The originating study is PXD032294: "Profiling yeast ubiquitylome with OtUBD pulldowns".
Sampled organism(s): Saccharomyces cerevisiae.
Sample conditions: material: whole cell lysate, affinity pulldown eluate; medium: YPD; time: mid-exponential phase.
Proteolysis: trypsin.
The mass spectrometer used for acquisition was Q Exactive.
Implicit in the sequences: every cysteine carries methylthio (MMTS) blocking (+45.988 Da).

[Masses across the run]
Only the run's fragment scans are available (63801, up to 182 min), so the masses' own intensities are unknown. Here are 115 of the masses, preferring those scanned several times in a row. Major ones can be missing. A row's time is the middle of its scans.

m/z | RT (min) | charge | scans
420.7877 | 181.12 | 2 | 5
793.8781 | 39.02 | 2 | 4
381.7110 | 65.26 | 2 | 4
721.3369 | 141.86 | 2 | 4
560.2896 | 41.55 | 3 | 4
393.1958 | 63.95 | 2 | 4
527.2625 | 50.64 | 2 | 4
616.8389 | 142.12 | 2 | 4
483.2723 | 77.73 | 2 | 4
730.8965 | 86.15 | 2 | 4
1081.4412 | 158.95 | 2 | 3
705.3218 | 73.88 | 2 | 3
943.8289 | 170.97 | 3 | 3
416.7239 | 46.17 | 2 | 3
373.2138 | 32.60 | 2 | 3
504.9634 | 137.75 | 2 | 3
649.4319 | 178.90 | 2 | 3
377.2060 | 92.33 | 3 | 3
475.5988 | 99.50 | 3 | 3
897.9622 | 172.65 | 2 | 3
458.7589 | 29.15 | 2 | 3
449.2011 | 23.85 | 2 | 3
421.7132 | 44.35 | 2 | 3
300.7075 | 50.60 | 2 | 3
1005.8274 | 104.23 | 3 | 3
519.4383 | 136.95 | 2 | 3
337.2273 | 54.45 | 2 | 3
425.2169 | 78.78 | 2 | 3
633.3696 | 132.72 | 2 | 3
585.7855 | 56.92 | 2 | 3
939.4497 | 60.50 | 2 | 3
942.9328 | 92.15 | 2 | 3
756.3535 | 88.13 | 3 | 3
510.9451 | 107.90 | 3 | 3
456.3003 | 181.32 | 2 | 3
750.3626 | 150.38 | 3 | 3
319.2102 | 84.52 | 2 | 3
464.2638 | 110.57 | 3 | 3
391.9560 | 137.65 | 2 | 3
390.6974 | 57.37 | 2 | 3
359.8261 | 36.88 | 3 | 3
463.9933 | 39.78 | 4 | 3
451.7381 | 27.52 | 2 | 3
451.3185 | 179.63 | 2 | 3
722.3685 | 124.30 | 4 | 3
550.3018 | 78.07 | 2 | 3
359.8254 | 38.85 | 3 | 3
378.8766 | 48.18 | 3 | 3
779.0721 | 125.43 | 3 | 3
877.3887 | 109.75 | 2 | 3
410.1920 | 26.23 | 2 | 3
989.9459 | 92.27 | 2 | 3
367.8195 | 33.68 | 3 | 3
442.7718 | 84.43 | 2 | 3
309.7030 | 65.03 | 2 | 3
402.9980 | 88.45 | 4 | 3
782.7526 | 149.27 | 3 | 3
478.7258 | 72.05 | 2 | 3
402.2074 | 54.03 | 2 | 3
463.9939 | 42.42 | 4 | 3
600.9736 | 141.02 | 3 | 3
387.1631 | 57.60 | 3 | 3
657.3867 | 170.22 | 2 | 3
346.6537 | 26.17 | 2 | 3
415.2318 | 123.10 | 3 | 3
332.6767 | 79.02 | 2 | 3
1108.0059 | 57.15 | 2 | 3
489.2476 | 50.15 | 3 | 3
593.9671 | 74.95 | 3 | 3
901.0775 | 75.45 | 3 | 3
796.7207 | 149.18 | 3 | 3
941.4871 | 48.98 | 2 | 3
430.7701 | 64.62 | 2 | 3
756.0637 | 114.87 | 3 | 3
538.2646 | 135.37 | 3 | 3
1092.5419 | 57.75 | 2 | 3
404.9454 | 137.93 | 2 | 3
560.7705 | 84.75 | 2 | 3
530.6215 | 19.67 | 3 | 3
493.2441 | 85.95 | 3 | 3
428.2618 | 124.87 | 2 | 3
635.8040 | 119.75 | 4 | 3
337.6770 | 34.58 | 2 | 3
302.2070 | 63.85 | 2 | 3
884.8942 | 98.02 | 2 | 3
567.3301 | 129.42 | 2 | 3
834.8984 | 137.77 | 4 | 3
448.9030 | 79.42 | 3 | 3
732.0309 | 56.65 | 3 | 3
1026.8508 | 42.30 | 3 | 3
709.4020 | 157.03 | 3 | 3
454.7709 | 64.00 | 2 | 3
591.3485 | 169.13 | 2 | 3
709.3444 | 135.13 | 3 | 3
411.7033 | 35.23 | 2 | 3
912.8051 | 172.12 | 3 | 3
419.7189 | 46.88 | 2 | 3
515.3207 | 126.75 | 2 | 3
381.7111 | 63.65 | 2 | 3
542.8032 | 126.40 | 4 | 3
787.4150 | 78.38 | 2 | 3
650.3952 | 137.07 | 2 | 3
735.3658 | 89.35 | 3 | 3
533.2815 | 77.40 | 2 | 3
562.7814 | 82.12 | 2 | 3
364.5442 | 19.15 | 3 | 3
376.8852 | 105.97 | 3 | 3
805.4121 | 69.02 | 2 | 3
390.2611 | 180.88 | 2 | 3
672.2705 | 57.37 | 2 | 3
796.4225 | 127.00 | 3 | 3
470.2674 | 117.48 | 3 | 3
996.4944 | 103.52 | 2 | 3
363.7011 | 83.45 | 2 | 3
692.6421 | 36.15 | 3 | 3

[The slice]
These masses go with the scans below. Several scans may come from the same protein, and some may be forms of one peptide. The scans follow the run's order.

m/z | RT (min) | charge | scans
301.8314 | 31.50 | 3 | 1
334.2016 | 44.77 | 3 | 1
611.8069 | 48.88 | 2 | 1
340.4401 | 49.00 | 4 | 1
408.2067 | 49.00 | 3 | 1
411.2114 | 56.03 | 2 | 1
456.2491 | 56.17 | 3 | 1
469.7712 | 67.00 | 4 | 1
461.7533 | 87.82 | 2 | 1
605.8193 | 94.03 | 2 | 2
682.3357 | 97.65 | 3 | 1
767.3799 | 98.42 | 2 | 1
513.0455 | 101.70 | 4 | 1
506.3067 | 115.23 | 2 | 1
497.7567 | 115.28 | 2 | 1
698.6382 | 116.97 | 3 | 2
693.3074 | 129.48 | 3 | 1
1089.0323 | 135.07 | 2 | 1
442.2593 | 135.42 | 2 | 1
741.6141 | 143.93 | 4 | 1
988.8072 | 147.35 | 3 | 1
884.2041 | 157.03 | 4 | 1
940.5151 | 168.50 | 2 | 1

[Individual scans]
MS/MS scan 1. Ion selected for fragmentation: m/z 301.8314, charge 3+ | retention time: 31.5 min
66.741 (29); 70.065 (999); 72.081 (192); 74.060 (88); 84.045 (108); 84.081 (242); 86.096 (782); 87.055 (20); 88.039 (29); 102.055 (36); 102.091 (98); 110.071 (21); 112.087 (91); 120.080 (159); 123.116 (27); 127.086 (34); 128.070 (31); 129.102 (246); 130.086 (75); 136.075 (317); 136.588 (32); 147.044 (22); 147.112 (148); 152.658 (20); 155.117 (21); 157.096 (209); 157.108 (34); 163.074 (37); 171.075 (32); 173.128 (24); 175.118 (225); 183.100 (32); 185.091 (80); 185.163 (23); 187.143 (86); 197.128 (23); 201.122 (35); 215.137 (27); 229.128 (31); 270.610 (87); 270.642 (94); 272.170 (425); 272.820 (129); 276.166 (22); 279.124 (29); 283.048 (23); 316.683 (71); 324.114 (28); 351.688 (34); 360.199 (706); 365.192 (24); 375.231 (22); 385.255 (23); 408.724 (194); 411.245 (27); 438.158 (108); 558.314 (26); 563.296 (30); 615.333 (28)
Rank 1: SPSGFRPR 99%
Peak assignments: 70.065 = immonium P, 112.087 = immonium R-NH3, 120.080 = immonium F, 136.588 = y2++, 157.096 = a2+, 157.108 = y1-H2O+, 175.118 = y1+, 185.091 = b2+, 272.170 = y2+, 272.820 = y7+++, 316.683 = y5++, 351.688 = y6-NH3++, 360.199 = y6++, 408.724 = y7++, 411.245 = y3-NH3+, 558.314 = y4-NH3+, 615.333 = y5-NH3+

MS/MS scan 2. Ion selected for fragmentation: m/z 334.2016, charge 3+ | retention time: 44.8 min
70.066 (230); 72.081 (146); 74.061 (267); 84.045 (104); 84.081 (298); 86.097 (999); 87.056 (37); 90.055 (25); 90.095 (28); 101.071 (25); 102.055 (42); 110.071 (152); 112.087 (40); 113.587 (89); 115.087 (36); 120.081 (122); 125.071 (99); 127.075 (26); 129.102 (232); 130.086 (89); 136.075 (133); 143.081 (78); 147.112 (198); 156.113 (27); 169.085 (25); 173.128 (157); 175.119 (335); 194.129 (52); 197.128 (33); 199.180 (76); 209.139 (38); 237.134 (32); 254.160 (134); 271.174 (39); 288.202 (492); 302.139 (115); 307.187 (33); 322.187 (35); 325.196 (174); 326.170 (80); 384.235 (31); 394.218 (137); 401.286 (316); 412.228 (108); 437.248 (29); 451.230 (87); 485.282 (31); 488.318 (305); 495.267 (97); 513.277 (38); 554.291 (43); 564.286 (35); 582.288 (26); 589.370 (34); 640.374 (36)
Rank 1: RPASTSLLR 99%
Peak assignments: 70.066 = immonium P, 74.061 = immonium T, 86.097 = immonium L/I, 112.087 = immonium R-NH3, 175.119 = y1+, 237.134 = b2-NH3+, 254.160 = b2+, 271.174 = y2-NH3+, 288.202 = y2+, 307.187 = b3-H2O+, 325.196 = b3+, 384.235 = a4+, 394.218 = b4-H2O+, 401.286 = y3+, 412.228 = b4+, 485.282 = a5+, 488.318 = y4+, 495.267 = b5-H2O+, 513.277 = b5+, 589.370 = y5+

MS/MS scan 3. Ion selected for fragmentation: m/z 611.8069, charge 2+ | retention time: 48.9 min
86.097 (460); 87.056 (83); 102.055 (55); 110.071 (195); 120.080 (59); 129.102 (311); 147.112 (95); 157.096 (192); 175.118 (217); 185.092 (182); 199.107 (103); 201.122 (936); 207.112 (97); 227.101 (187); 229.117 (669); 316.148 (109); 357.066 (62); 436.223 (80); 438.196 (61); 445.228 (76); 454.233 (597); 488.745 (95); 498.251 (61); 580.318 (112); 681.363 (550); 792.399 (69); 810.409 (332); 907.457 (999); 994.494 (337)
Rank 1: DLSPETYK[GG]R 90%
Peak assignments: 86.097 = immonium L/I, 102.055 = immonium E, 157.096 = int. SP-CO, 175.118 = y1+, 185.092 = int. SP, 199.107 = int. PE-CO, 201.122 = a2+, 227.101 = int. PE, 229.117 = b2+, 316.148 = b3+, 445.228 = y6-H2O++, 454.233 = y6++, 488.745 = y7-H2O++, 580.318 = y3+, 681.363 = y4+, 792.399 = y5-H2O+, 810.409 = y5+, 907.457 = y6+, 994.494 = y7+

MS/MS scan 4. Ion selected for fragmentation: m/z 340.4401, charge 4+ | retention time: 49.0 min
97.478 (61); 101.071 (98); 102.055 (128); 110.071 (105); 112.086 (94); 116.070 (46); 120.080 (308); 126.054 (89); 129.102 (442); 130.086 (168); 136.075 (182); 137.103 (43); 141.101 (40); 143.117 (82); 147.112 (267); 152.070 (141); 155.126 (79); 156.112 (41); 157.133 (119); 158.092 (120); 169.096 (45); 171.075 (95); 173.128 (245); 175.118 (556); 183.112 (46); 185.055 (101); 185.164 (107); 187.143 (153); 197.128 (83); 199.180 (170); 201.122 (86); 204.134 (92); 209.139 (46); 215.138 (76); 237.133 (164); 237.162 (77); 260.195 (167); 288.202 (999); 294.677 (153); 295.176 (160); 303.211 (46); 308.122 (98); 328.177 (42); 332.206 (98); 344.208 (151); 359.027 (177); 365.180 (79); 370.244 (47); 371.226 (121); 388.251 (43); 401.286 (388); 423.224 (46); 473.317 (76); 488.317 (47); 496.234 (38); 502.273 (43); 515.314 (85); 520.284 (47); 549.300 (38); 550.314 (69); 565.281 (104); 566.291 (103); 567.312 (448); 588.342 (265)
Against scan 2, this peptide measures about 358.15 Da heavier. Recurring here: that scan's y1+, y2+, y3+ and y4+.
Rank 1: DDKRPASTSLLR 90%
Peak assignments: 112.086 = immonium R-NH3, 158.092 = y1-NH3+, 171.075 = b3-H2O++, 175.118 = y1+, 288.202 = y2+, 401.286 = y3+, 488.317 = y4+

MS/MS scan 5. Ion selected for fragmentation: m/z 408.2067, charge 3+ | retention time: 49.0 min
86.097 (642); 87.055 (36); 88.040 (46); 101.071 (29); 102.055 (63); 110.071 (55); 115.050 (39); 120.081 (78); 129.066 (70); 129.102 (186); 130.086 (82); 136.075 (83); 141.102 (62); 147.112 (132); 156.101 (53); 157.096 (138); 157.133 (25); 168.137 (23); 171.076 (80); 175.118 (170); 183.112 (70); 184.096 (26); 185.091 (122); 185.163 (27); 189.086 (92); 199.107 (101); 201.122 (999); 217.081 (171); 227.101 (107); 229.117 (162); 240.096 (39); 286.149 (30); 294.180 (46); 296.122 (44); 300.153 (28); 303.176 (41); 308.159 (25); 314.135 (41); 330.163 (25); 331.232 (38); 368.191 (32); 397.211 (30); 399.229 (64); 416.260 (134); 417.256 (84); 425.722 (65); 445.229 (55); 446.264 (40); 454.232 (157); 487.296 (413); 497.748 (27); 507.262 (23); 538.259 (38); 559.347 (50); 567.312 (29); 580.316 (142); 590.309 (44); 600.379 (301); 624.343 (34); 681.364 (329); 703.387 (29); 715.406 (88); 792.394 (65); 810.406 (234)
The same neutral mass as scan 3, at another charge and at about the same time. Shared peaks include that scan's b2+, y1+, y3+, y4+, y5+ and y6++.
Rank 1: DLSPETYK[GG]R 90%
Peak assignments: 86.097 = immonium L/I, 88.040 = a1+, 102.055 = immonium E, 136.075 = immonium Y, 157.096 = int. SP-CO, 175.118 = y1+, 185.091 = int. SP, 199.107 = int. PE-CO, 201.122 = a2+, 227.101 = int. PE, 229.117 = b2+, 296.122 = int. SPE-H2O, 314.135 = int. SPE, 417.256 = y2+, 445.229 = y6-H2O++, 454.232 = y6++, 497.748 = y7++, 580.316 = y3+, 681.364 = y4+, 792.394 = y5-H2O+, 810.406 = y5+

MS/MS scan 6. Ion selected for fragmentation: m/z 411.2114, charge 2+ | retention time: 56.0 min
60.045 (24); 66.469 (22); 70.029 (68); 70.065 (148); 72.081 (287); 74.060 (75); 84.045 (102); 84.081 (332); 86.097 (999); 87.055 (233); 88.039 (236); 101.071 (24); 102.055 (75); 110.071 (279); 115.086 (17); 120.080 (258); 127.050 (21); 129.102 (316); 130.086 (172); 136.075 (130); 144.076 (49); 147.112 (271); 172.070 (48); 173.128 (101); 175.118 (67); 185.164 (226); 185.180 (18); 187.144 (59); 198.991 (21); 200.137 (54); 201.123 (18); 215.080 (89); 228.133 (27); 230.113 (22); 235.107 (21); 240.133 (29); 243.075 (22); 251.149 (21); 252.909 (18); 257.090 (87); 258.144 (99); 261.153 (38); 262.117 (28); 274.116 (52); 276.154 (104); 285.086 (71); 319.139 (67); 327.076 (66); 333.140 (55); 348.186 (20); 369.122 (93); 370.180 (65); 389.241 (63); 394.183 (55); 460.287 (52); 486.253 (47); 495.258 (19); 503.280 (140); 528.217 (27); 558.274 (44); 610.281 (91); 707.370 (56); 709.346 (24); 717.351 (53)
Rank 1: NGFNIEK 99%
Peak assignments: 84.045 = immonium E-H2O, 84.081 = immonium K-NH3, 86.097 = immonium L/I, 87.055 = a1+, 102.055 = immonium E, 120.080 = immonium F, 129.102 = y1-H2O+, 130.086 = y1-NH3+, 144.076 = a2+, 147.112 = y1+, 172.070 = b2+, 200.137 = int. NI-CO, 228.133 = int. NI, 258.144 = y2-H2O+, 262.117 = int. FN, 276.154 = y2+, 319.139 = b3+, 389.241 = y3+, 486.253 = y4-NH3+, 503.280 = y4+, 707.370 = y6+

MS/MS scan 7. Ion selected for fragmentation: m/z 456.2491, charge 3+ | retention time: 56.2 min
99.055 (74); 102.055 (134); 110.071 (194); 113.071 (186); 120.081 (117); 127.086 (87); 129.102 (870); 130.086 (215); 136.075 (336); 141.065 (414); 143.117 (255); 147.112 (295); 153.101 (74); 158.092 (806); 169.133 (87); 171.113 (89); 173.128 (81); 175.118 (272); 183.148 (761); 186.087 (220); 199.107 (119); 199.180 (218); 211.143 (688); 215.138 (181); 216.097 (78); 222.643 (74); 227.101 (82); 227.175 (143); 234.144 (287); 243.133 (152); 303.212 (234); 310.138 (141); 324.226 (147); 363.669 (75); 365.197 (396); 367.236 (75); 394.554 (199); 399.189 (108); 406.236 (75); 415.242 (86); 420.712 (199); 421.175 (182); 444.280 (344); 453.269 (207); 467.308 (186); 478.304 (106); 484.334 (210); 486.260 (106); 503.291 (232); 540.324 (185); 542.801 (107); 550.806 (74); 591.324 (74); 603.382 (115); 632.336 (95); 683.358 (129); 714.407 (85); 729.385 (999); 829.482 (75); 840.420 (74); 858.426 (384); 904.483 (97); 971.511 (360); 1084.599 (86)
Rank 1: NAPLIEPEAEKR 99%
Peak assignments: 102.055 = immonium E, 158.092 = a2+, 175.118 = y1+, 186.087 = b2+, 303.212 = y2+, 324.226 = int. PLI, 365.197 = y6++, 394.554 = y10+++, 420.712 = y7-H2O++, 453.269 = int. PLIE, 486.260 = y8++, 503.291 = y4+, 542.801 = y9++, 591.324 = y10++, 632.336 = y5+, 729.385 = y6+, 840.420 = y7-H2O+, 858.426 = y7+, 971.511 = y8+, 1084.599 = y9+

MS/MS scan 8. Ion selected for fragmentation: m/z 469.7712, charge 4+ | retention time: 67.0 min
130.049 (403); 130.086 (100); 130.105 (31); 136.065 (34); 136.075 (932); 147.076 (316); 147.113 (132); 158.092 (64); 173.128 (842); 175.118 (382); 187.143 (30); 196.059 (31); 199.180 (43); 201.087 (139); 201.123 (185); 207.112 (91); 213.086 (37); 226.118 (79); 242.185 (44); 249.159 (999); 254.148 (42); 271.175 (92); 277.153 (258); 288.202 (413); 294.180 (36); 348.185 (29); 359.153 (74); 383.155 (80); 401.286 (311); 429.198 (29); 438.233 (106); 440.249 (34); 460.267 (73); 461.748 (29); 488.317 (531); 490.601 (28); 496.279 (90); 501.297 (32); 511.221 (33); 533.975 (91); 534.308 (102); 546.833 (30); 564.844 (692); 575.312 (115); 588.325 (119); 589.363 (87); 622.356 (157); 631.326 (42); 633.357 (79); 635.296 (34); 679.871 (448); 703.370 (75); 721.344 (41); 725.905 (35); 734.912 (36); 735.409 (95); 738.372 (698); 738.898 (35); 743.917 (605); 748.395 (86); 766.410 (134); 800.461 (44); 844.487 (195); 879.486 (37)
Against scan 4, the neutral mass is about 517.32 Da heavier. Recurring here: that scan's y1+, y2+, y3+ and y4+.
Rank 1: IYIKDDKRPASTSLLR 99%
Peak assignments: 136.075 = immonium Y, 158.092 = y1-NH3+, 173.128 = int. SL-CO, 175.118 = y1+, 201.123 = int. SL, 242.185 = int. IK, 249.159 = a2+, 271.175 = y2-NH3+, 277.153 = b2+, 288.202 = y2+, 359.153 = int. KDD, 401.286 = y3+, 488.317 = y4+, 496.279 = y13+++, 533.975 = y14+++, 534.308 = y14+++ M+1, 564.844 = y10++, 588.325 = y15+++, 589.363 = y5+, 622.356 = y11++, 633.357 = b5+, 679.871 = y12++, 734.912 = y13-H2O++, 735.409 = y13-NH3++, 743.917 = y13++, 800.461 = y14++, 844.487 = y8+

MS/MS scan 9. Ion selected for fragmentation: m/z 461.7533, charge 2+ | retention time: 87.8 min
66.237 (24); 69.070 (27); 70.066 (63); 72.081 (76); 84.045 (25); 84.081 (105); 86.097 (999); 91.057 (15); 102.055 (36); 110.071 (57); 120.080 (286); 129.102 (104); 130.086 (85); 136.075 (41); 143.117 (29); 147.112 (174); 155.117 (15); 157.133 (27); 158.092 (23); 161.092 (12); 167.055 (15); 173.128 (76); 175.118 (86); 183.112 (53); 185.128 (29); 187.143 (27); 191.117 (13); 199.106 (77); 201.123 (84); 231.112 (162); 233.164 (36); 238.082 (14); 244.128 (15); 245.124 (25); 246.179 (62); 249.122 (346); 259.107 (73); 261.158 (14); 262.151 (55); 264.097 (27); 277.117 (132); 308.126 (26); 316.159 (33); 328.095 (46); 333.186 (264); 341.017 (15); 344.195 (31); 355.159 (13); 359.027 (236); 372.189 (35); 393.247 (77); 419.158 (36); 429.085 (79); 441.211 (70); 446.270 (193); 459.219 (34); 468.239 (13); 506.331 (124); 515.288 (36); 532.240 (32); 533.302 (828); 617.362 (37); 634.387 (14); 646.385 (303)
Rank 1: EFISLASR 99%
Peak assignments: 84.045 = immonium E-H2O, 86.097 = immonium L/I, 102.055 = a1+, 120.080 = immonium F, 157.133 = int. LA-CO, 158.092 = y1-NH3+, 173.128 = int. IS-CO, 175.118 = y1+, 183.112 = int. IS-H2O, 185.128 = int. LA, 201.123 = int. IS, 233.164 = int. FI-CO, 245.124 = y2-NH3+, 249.122 = a2+, 259.107 = b2-H2O+, 261.158 = int. FI, 262.151 = y2+, 277.117 = b2+, 316.159 = y3-NH3+, 333.186 = y3+, 372.189 = b3-H2O+, 446.270 = y4+, 459.219 = b4-H2O+, 515.288 = y5-H2O+, 533.302 = y5+, 646.385 = y6+

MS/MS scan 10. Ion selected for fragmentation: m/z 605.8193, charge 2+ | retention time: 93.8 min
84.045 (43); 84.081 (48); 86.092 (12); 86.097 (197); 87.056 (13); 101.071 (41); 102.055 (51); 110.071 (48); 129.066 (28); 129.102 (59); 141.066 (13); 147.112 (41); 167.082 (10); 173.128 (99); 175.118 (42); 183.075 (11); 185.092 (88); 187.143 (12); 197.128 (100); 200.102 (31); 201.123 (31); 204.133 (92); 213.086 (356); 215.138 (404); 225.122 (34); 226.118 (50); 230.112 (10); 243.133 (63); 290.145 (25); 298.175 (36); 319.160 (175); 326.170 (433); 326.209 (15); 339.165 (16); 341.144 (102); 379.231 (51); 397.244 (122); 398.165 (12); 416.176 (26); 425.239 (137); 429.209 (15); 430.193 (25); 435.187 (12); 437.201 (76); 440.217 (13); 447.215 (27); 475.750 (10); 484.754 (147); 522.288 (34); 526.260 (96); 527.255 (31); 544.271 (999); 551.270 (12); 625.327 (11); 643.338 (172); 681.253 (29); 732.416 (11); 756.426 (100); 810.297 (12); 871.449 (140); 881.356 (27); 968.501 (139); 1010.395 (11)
Rank 1: ELPDLVPQN[Deamidated]GK 99%
Peak assignments: 84.045 = immonium E-H2O, 84.081 = immonium K-NH3, 86.097 = immonium L/I, 101.071 = immonium Q, 102.055 = a1+, 129.102 = y1-H2O+, 147.112 = y1+, 185.092 = int. PD-CO, 197.128 = int. VP, 204.133 = y2+, 213.086 = int. PD, 215.138 = a2+, 225.122 = b2-H2O+, 226.118 = int. PQ, 243.133 = b2+, 319.160 = y3+, 326.170 = int. LPD, 341.144 = int. PQN[Deamidated], 398.165 = int. PQN[Deamidated]G, 425.239 = int. PDLV, 429.209 = y4-H2O+, 430.193 = y4-NH3+, 437.201 = b4-H2O+, 447.215 = y4+, 475.750 = y9-H2O++, 484.754 = y9++, 522.288 = int. PDLVP, 544.271 = y5+, 643.338 = y6+, 756.426 = y7+, 871.449 = y8+, 968.501 = y9+

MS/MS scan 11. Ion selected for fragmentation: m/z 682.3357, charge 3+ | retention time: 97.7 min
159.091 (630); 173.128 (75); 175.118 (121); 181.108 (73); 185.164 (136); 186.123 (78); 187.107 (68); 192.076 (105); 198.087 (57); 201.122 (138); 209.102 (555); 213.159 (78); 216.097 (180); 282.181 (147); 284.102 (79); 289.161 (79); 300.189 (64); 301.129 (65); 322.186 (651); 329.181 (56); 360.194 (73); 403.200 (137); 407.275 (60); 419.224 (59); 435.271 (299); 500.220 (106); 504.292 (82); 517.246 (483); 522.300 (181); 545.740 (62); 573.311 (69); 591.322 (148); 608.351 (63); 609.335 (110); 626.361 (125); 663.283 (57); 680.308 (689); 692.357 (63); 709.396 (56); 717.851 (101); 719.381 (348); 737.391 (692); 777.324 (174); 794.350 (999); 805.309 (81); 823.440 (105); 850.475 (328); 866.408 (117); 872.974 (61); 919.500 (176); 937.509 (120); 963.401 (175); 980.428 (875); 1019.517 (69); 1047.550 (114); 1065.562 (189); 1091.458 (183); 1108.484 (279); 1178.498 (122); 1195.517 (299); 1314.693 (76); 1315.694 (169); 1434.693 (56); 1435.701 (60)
Rank 1: AHLISSQLSQWNYNNNR 99%
Peak assignments: 159.091 = immonium W, 173.128 = int. IS-CO, 175.118 = y1+, 181.108 = a2+, 198.087 = int. SQ-H2O, 201.122 = int. IS, 209.102 = b2+, 216.097 = int. SQ, 289.161 = y2+, 301.129 = int. WN, 322.186 = b3+, 329.181 = int. SQL, 360.194 = b7-H2O++, 403.200 = y3+, 407.275 = a4+, 435.271 = b4+, 500.220 = y4-NH3+, 504.292 = b5-H2O+, 517.246 = y4+, 522.300 = b5+, 591.322 = b6-H2O+, 609.335 = b6+, 663.283 = y5-NH3+, 680.308 = y5+, 709.396 = a7+, 719.381 = b7-H2O+, 737.391 = b7+, 777.324 = y6-NH3+, 794.350 = y6+, 850.475 = b8+, 919.500 = b9-H2O+, 937.509 = b9+, 963.401 = y7-NH3+, 980.428 = y7+, 1047.550 = b10-H2O+, 1065.562 = b10+, 1091.458 = y8-NH3+, 1108.484 = y8+, 1178.498 = y9-NH3+, 1195.517 = y9+

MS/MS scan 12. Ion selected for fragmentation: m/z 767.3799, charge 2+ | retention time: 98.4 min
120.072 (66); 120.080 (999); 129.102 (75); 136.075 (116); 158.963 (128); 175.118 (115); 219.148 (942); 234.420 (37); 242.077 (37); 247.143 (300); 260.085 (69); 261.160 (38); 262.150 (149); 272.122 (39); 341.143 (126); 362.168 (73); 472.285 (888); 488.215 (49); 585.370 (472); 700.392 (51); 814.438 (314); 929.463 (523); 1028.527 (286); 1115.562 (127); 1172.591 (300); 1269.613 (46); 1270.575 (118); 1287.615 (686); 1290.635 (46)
Rank 1: FVDGSVDNDLPISR 99%
Peak assignments: 120.080 = immonium F, 175.118 = y1+, 219.148 = a2+, 242.077 = int. DGS-H2O, 247.143 = b2+, 260.085 = int. DGS, 262.150 = y2+, 272.122 = int. VDG, 362.168 = b3+, 472.285 = y4+, 488.215 = b5-H2O+, 585.370 = y5+, 700.392 = y6+, 814.438 = y7+, 929.463 = y8+, 1028.527 = y9+, 1115.562 = y10+, 1172.591 = y11+, 1269.613 = y12-H2O+, 1270.575 = y12-NH3+, 1287.615 = y12+

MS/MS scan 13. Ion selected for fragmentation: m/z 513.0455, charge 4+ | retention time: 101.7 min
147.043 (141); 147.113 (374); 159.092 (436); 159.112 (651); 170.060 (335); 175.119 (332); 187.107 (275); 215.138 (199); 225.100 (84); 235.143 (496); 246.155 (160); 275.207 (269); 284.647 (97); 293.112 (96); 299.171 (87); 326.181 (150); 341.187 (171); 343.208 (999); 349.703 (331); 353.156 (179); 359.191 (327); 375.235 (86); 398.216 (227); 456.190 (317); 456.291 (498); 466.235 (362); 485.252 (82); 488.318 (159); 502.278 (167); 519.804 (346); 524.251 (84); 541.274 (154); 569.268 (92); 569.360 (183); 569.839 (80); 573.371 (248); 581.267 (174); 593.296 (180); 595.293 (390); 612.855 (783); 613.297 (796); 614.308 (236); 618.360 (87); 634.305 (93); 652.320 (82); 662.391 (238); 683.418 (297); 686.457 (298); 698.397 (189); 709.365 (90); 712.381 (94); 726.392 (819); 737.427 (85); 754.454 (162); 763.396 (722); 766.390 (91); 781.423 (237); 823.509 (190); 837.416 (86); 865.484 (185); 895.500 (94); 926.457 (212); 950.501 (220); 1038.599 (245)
Rank 1: LFHSQIVSVTNHLNALKK 99%
Peak assignments: 147.113 = y1+, 275.207 = y2+, 299.171 = int. LNA, 353.156 = int. HSQ, 398.216 = b3+, 485.252 = b4+, 519.804 = y9++, 573.371 = y5+, 595.293 = b5-H2O+, 612.855 = y11++, 662.391 = y12++, 686.457 = y6+, 698.397 = a6+, 709.365 = b6-NH3+, 726.392 = b6+, 823.509 = y7+, 1038.599 = y9+

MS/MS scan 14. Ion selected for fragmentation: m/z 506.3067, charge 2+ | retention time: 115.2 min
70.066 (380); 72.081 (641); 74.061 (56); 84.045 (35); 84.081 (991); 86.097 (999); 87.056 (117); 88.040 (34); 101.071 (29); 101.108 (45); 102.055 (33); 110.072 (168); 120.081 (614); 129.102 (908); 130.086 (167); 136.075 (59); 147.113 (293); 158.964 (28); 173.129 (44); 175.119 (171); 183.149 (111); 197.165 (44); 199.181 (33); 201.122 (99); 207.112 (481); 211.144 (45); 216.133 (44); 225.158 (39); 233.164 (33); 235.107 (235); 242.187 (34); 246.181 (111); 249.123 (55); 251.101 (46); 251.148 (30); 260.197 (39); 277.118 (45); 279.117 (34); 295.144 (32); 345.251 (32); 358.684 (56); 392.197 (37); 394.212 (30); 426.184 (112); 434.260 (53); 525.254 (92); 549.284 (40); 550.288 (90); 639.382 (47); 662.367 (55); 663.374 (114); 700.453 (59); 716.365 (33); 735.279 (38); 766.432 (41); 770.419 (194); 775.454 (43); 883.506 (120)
Rank 1: KLMFFVVK 99%
Peak assignments: 72.081 = immonium V, 84.081 = immonium K-NH3, 86.097 = immonium L/I, 101.108 = a1+, 120.081 = immonium F, 129.102 = y1-H2O+, 130.086 = y1-NH3+, 147.113 = y1+, 225.158 = b2-NH3+, 242.187 = b2+, 246.181 = y2+, 345.251 = y3+, 392.197 = int. LMF, 394.212 = int. FFV, 426.184 = int. MFF, 525.254 = int. MFFV, 639.382 = y5+, 766.432 = b6+, 770.419 = y6+, 883.506 = y7+

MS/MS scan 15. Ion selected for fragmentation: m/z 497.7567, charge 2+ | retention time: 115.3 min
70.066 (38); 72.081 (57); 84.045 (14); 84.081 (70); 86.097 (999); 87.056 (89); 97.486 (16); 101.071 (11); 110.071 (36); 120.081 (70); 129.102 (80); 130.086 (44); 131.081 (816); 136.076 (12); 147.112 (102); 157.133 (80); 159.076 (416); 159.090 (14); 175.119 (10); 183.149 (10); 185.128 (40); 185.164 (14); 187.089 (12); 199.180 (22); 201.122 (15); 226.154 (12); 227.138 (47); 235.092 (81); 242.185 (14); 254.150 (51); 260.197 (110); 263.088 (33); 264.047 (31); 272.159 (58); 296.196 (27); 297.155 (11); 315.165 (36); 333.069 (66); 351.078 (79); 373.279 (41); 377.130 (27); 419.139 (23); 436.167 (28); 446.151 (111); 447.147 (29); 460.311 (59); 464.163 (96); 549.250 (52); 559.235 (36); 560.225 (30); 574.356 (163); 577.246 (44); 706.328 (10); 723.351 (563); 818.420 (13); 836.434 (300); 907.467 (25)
Rank 1: SALCNSLLK 99%
Peak assignments: 84.081 = immonium K-NH3, 86.097 = immonium L/I, 87.056 = immonium N, 129.102 = y1-H2O+, 130.086 = y1-NH3+, 131.081 = a2+, 147.112 = y1+, 157.133 = int. AL-CO, 159.076 = b2+, 185.128 = int. AL, 201.122 = int. SL, 235.092 = int. LC-CO, 242.185 = y2-H2O+, 254.150 = b3-H2O+, 260.197 = y2+, 263.088 = int. LC, 264.047 = int. CN, 272.159 = b3+, 297.155 = int. NSL-H2O, 315.165 = int. NSL, 333.069 = int. CNS-H2O, 351.078 = int. CNS, 373.279 = y3+, 377.130 = int. LCN, 460.311 = y4+, 464.163 = int. LCNS, 574.356 = y5+, 706.328 = y6-NH3+, 723.351 = y6+, 818.420 = y7-H2O+, 836.434 = y7+, 907.467 = y8+

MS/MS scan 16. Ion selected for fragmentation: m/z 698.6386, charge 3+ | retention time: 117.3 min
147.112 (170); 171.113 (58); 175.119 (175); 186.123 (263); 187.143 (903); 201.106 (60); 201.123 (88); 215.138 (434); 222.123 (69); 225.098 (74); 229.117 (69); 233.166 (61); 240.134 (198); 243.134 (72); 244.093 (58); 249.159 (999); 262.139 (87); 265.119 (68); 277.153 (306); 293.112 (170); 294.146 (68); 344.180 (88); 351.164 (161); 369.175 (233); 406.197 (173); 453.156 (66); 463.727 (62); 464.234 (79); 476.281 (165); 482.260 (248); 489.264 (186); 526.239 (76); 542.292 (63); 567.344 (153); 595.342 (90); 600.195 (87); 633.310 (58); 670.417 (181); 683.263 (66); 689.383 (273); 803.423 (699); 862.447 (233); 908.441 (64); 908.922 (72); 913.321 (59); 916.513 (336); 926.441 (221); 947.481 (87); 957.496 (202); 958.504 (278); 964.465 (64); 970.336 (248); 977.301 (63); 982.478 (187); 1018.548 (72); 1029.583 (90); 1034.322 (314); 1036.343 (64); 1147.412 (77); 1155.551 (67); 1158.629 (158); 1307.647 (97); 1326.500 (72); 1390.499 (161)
Rank 1: IYEIGKNELGDDFM[Oxidation]CER 99%
Peak assignments: 175.119 = y1+, 249.159 = a2+, 277.153 = b2+, 406.197 = b3+, 453.156 = y3+, 600.195 = y4+, 683.263 = y5-CH4SO+, 947.481 = b8+, 970.336 = y8-CH4SO+, 977.301 = y7+, 1034.322 = y8+, 1147.412 = y9+, 1326.500 = y11-CH4SO+, 1390.499 = y11+

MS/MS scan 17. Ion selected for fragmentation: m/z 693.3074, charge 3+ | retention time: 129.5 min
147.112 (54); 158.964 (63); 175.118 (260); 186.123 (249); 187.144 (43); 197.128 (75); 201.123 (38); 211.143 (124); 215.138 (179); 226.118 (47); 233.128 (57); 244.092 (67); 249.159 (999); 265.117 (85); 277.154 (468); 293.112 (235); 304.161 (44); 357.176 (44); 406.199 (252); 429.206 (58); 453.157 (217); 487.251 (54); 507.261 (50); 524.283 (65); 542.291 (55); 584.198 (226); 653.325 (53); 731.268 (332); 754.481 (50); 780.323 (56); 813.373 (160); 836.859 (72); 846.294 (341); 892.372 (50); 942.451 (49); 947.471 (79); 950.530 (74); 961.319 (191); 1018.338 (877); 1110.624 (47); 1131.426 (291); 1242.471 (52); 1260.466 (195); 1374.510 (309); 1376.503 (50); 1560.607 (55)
Compared with scan 16, this peptide measures about 15.99 Da lighter. Shared peaks include that scan's b2+, b3+, y1+ and y3+. Moved by the same mass: scan 16's y4+ to 584.198, y7+ to 961.319, y8+ to 1018.338, y9+ to 1131.426, y11+ to 1374.510.
Rank 1: IYEIGKNELGDDFMCER 99%
Peak assignments: 175.118 = y1+, 186.123 = int. GK, 244.092 = int. NE, 249.159 = a2+, 265.117 = int. YE-CO, 277.154 = b2+, 293.112 = int. YE, 304.161 = y2+, 357.176 = int. NEL, 406.199 = b3+, 429.206 = int. GKNE, 453.157 = y3+, 584.198 = y4+, 731.268 = y5+, 780.323 = y13++, 813.373 = b14++, 836.859 = y14++, 846.294 = y6+, 892.372 = y15-H2O++, 961.319 = y7+, 1018.338 = y8+, 1131.426 = y9+, 1260.466 = y10+, 1374.510 = y11+

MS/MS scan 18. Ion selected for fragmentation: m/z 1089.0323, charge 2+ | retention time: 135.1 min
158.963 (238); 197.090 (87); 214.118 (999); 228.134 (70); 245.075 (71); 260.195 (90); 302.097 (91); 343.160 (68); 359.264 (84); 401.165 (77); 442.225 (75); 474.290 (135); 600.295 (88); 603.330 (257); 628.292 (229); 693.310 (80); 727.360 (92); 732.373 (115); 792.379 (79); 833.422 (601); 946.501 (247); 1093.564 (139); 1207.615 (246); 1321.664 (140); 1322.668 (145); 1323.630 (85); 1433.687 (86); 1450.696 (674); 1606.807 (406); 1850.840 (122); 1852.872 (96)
Rank 1: VNIDEGVENNFITEEDVIK 99%
Peak assignments: 197.090 = b2-NH3+, 214.118 = b2+, 228.134 = int. NI, 245.075 = int. DE, 260.195 = y2+, 302.097 = int. DEG, 343.160 = int. NID, 359.264 = y3+, 401.165 = int. DEGV, 442.225 = b4+, 474.290 = y4+, 600.295 = a6+, 603.330 = y5+, 628.292 = b6+, 727.360 = b7+, 732.373 = y6+, 833.422 = y7+, 946.501 = y8+, 1093.564 = y9+, 1207.615 = y10+, 1321.664 = y11+, 1322.668 = y11+ M+1, 1433.687 = y12-NH3+, 1450.696 = y12+, 1606.807 = y14+, 1850.840 = y16+

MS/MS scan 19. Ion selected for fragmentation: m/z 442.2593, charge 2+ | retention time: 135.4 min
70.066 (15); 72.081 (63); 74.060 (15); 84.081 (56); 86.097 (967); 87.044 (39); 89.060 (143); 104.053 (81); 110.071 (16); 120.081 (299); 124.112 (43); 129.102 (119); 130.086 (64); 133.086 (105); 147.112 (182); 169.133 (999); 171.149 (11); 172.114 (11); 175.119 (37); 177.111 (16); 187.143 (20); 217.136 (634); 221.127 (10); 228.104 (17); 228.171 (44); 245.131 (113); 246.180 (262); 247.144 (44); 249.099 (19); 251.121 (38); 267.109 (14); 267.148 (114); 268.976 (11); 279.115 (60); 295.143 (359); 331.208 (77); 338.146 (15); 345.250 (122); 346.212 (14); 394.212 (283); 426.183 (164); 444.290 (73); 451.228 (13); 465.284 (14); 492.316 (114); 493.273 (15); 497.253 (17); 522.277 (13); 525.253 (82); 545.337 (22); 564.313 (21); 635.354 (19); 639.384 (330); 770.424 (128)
Compared with scan 14, the neutral mass is about 128.09 Da lighter. Shared peaks include scan 14's y1+, y2+, y3+, y5+ and y6+.
Rank 1: LMFFVVK 99%
Peak assignments: 72.081 = immonium V, 84.081 = immonium K-NH3, 86.097 = immonium L/I, 104.053 = immonium M, 120.081 = immonium F, 129.102 = y1-H2O+, 130.086 = y1-NH3+, 147.112 = y1+, 217.136 = a2+, 228.171 = y2-H2O+, 245.131 = b2+, 246.180 = y2+, 247.144 = int. FV, 251.121 = int. MF-CO, 267.148 = int. FF-CO, 279.115 = int. MF, 295.143 = int. FF, 345.250 = y3+, 346.212 = int. FVV, 394.212 = int. FFV, 426.183 = int. MFF, 492.316 = y4+, 525.253 = int. MFFV, 639.384 = y5+, 770.424 = y6+

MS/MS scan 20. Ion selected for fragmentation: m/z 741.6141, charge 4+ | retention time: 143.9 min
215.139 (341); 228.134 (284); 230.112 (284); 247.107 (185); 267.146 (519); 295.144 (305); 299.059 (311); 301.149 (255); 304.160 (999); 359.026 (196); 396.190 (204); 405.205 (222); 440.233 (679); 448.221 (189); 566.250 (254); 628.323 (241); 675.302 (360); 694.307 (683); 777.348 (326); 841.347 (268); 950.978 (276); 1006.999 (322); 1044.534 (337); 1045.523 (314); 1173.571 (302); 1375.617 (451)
Rank 1: TQAFMDQLQEENNIRPIFIAANDER 90%
Peak assignments: 230.112 = b2+, 301.149 = b3+, 304.160 = y2+, 448.221 = b4+, 675.302 = y6+, 950.978 = y16++

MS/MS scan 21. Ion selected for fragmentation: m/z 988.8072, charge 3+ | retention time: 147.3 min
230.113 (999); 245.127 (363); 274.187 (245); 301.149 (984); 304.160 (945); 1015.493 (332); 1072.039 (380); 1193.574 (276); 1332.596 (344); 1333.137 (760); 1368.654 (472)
Rank 1: TQAFMDQLQEENNIRPIFIAAN[Deamidated]DER 30% or TQAFMDQLQEEN[Deamidated]NIRPIFIAANDER 25% or TQAFMDQLQEENN[Deamidated]IRPIFIAANDER 25% or TQAFMDQLQ[Deamidated]EENNIRPIFIAANDER 5%
Peak assignments (best match): 230.113 = b2+, 301.149 = b3+, 304.160 = y2+, 1015.493 = y17++, 1072.039 = y18++, 1193.574 = y20++

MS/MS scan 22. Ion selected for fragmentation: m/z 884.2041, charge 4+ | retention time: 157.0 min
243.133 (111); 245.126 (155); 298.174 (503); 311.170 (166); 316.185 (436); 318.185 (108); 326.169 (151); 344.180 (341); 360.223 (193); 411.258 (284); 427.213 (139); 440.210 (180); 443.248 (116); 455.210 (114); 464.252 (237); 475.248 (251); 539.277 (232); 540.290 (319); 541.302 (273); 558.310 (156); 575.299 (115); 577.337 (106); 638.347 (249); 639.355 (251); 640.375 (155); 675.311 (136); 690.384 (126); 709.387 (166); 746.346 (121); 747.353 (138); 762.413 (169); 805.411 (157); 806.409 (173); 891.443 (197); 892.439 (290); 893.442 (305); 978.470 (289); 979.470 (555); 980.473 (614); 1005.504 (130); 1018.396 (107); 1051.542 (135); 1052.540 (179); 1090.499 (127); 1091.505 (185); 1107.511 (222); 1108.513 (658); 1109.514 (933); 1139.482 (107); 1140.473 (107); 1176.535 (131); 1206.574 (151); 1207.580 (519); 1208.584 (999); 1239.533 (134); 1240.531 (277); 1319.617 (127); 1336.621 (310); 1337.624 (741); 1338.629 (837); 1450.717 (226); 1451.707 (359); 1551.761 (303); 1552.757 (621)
Rank 1: GFLSYLSWQKPVTAPLPDIEGQTNEGQIGLM[Oxidation]K 60%
Peak assignments: 318.185 = b3+, 464.252 = y4+, 577.337 = y5+, 762.413 = y7+, 891.443 = y8+, 1005.504 = y9+

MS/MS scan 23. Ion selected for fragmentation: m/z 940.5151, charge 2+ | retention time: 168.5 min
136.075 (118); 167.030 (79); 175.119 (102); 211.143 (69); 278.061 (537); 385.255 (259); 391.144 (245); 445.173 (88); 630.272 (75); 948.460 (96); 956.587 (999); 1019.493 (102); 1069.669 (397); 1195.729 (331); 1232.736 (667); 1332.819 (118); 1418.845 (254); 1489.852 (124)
Rank 1: CQLASVYLPTFLIPLR 99%
Peak assignments: 136.075 = immonium Y, 175.119 = y1+, 211.143 = int. LP, 278.061 = b2+, 385.255 = y3+, 391.144 = b3+, 630.272 = b6-H2O+, 956.587 = y8+, 1069.669 = y9+, 1232.736 = y10+, 1418.845 = y12+, 1489.852 = y13+

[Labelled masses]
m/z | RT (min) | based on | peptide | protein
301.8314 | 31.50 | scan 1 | SPSGFRPR | TGL4
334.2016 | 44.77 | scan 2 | RPASTSLLR | FZO1
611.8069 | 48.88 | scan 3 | DLSPETYK[GG]R | FZO1
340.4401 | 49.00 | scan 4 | DDKRPASTSLLR | FZO1
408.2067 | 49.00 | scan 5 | DLSPETYK[GG]R | FZO1
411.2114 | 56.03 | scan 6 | NGFNIEK | FZO1
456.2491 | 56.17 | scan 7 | NAPLIEPEAEKR | MDG1
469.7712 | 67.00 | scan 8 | IYIKDDKRPASTSLLR | FZO1
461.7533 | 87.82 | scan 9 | EFISLASR | FZO1
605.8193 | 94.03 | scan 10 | ELPDLVPQN[Deamidated]GK | FZO1
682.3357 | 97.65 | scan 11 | AHLISSQLSQWNYNNNR | FZO1
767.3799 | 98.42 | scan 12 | FVDGSVDNDLPISR | TGL4
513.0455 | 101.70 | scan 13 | LFHSQIVSVTNHLNALKK | FZO1
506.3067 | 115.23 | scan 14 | KLMFFVVK | FZO1
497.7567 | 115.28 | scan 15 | SALCNSLLK | FZO1
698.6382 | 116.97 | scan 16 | IYEIGKNELGDDFM[Oxidation]CER | FZO1
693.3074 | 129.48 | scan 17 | IYEIGKNELGDDFMCER | FZO1
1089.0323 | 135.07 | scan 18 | VNIDEGVENNFITEEDVIK | MDG1
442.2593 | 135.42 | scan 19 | LMFFVVK | FZO1
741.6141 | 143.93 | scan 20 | TQAFMDQLQEENNIRPIFIAANDER | FZO1
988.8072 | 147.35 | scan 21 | TQAFMDQLQEENNIRPIFIAAN[Deamidated]DER (site uncertain) | FZO1
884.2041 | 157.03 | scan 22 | GFLSYLSWQKPVTAPLPDIEGQTNEGQIGLM[Oxidation]K (uncertain) | FZO1, if the peptide is right
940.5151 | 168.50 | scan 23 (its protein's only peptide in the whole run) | CQLASVYLPTFLIPLR | EMA19 (rests on one peptide)

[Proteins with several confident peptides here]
- Scans 1 and 12: 2 peptides of Triacylglycerol lipase 4 (TGL4, P36165). These scans cover residues 468-481 and 713-720 of its 910 residues.
- Scans 2, 3, 4, 5, 6, 8, 9, 10, 11, 13, 14, 15, 16, 17, 19, 20 and 21: 14 peptides of Mitofusin FZO1 (FZO1, P38297). These scans cover residues 80-96, 106-130, 152-158, 164-181, 201-209, 272-282, 288-303, 353-360, 363-370, 391-399 and 598-614 of its 855 residues. Scan 22 may belong here too.
- Scans 7 and 18: 2 peptides of Signal transduction protein MDG1 (MDG1, P53885). These scans cover residues 75-93 and 114-125 of its 366 residues.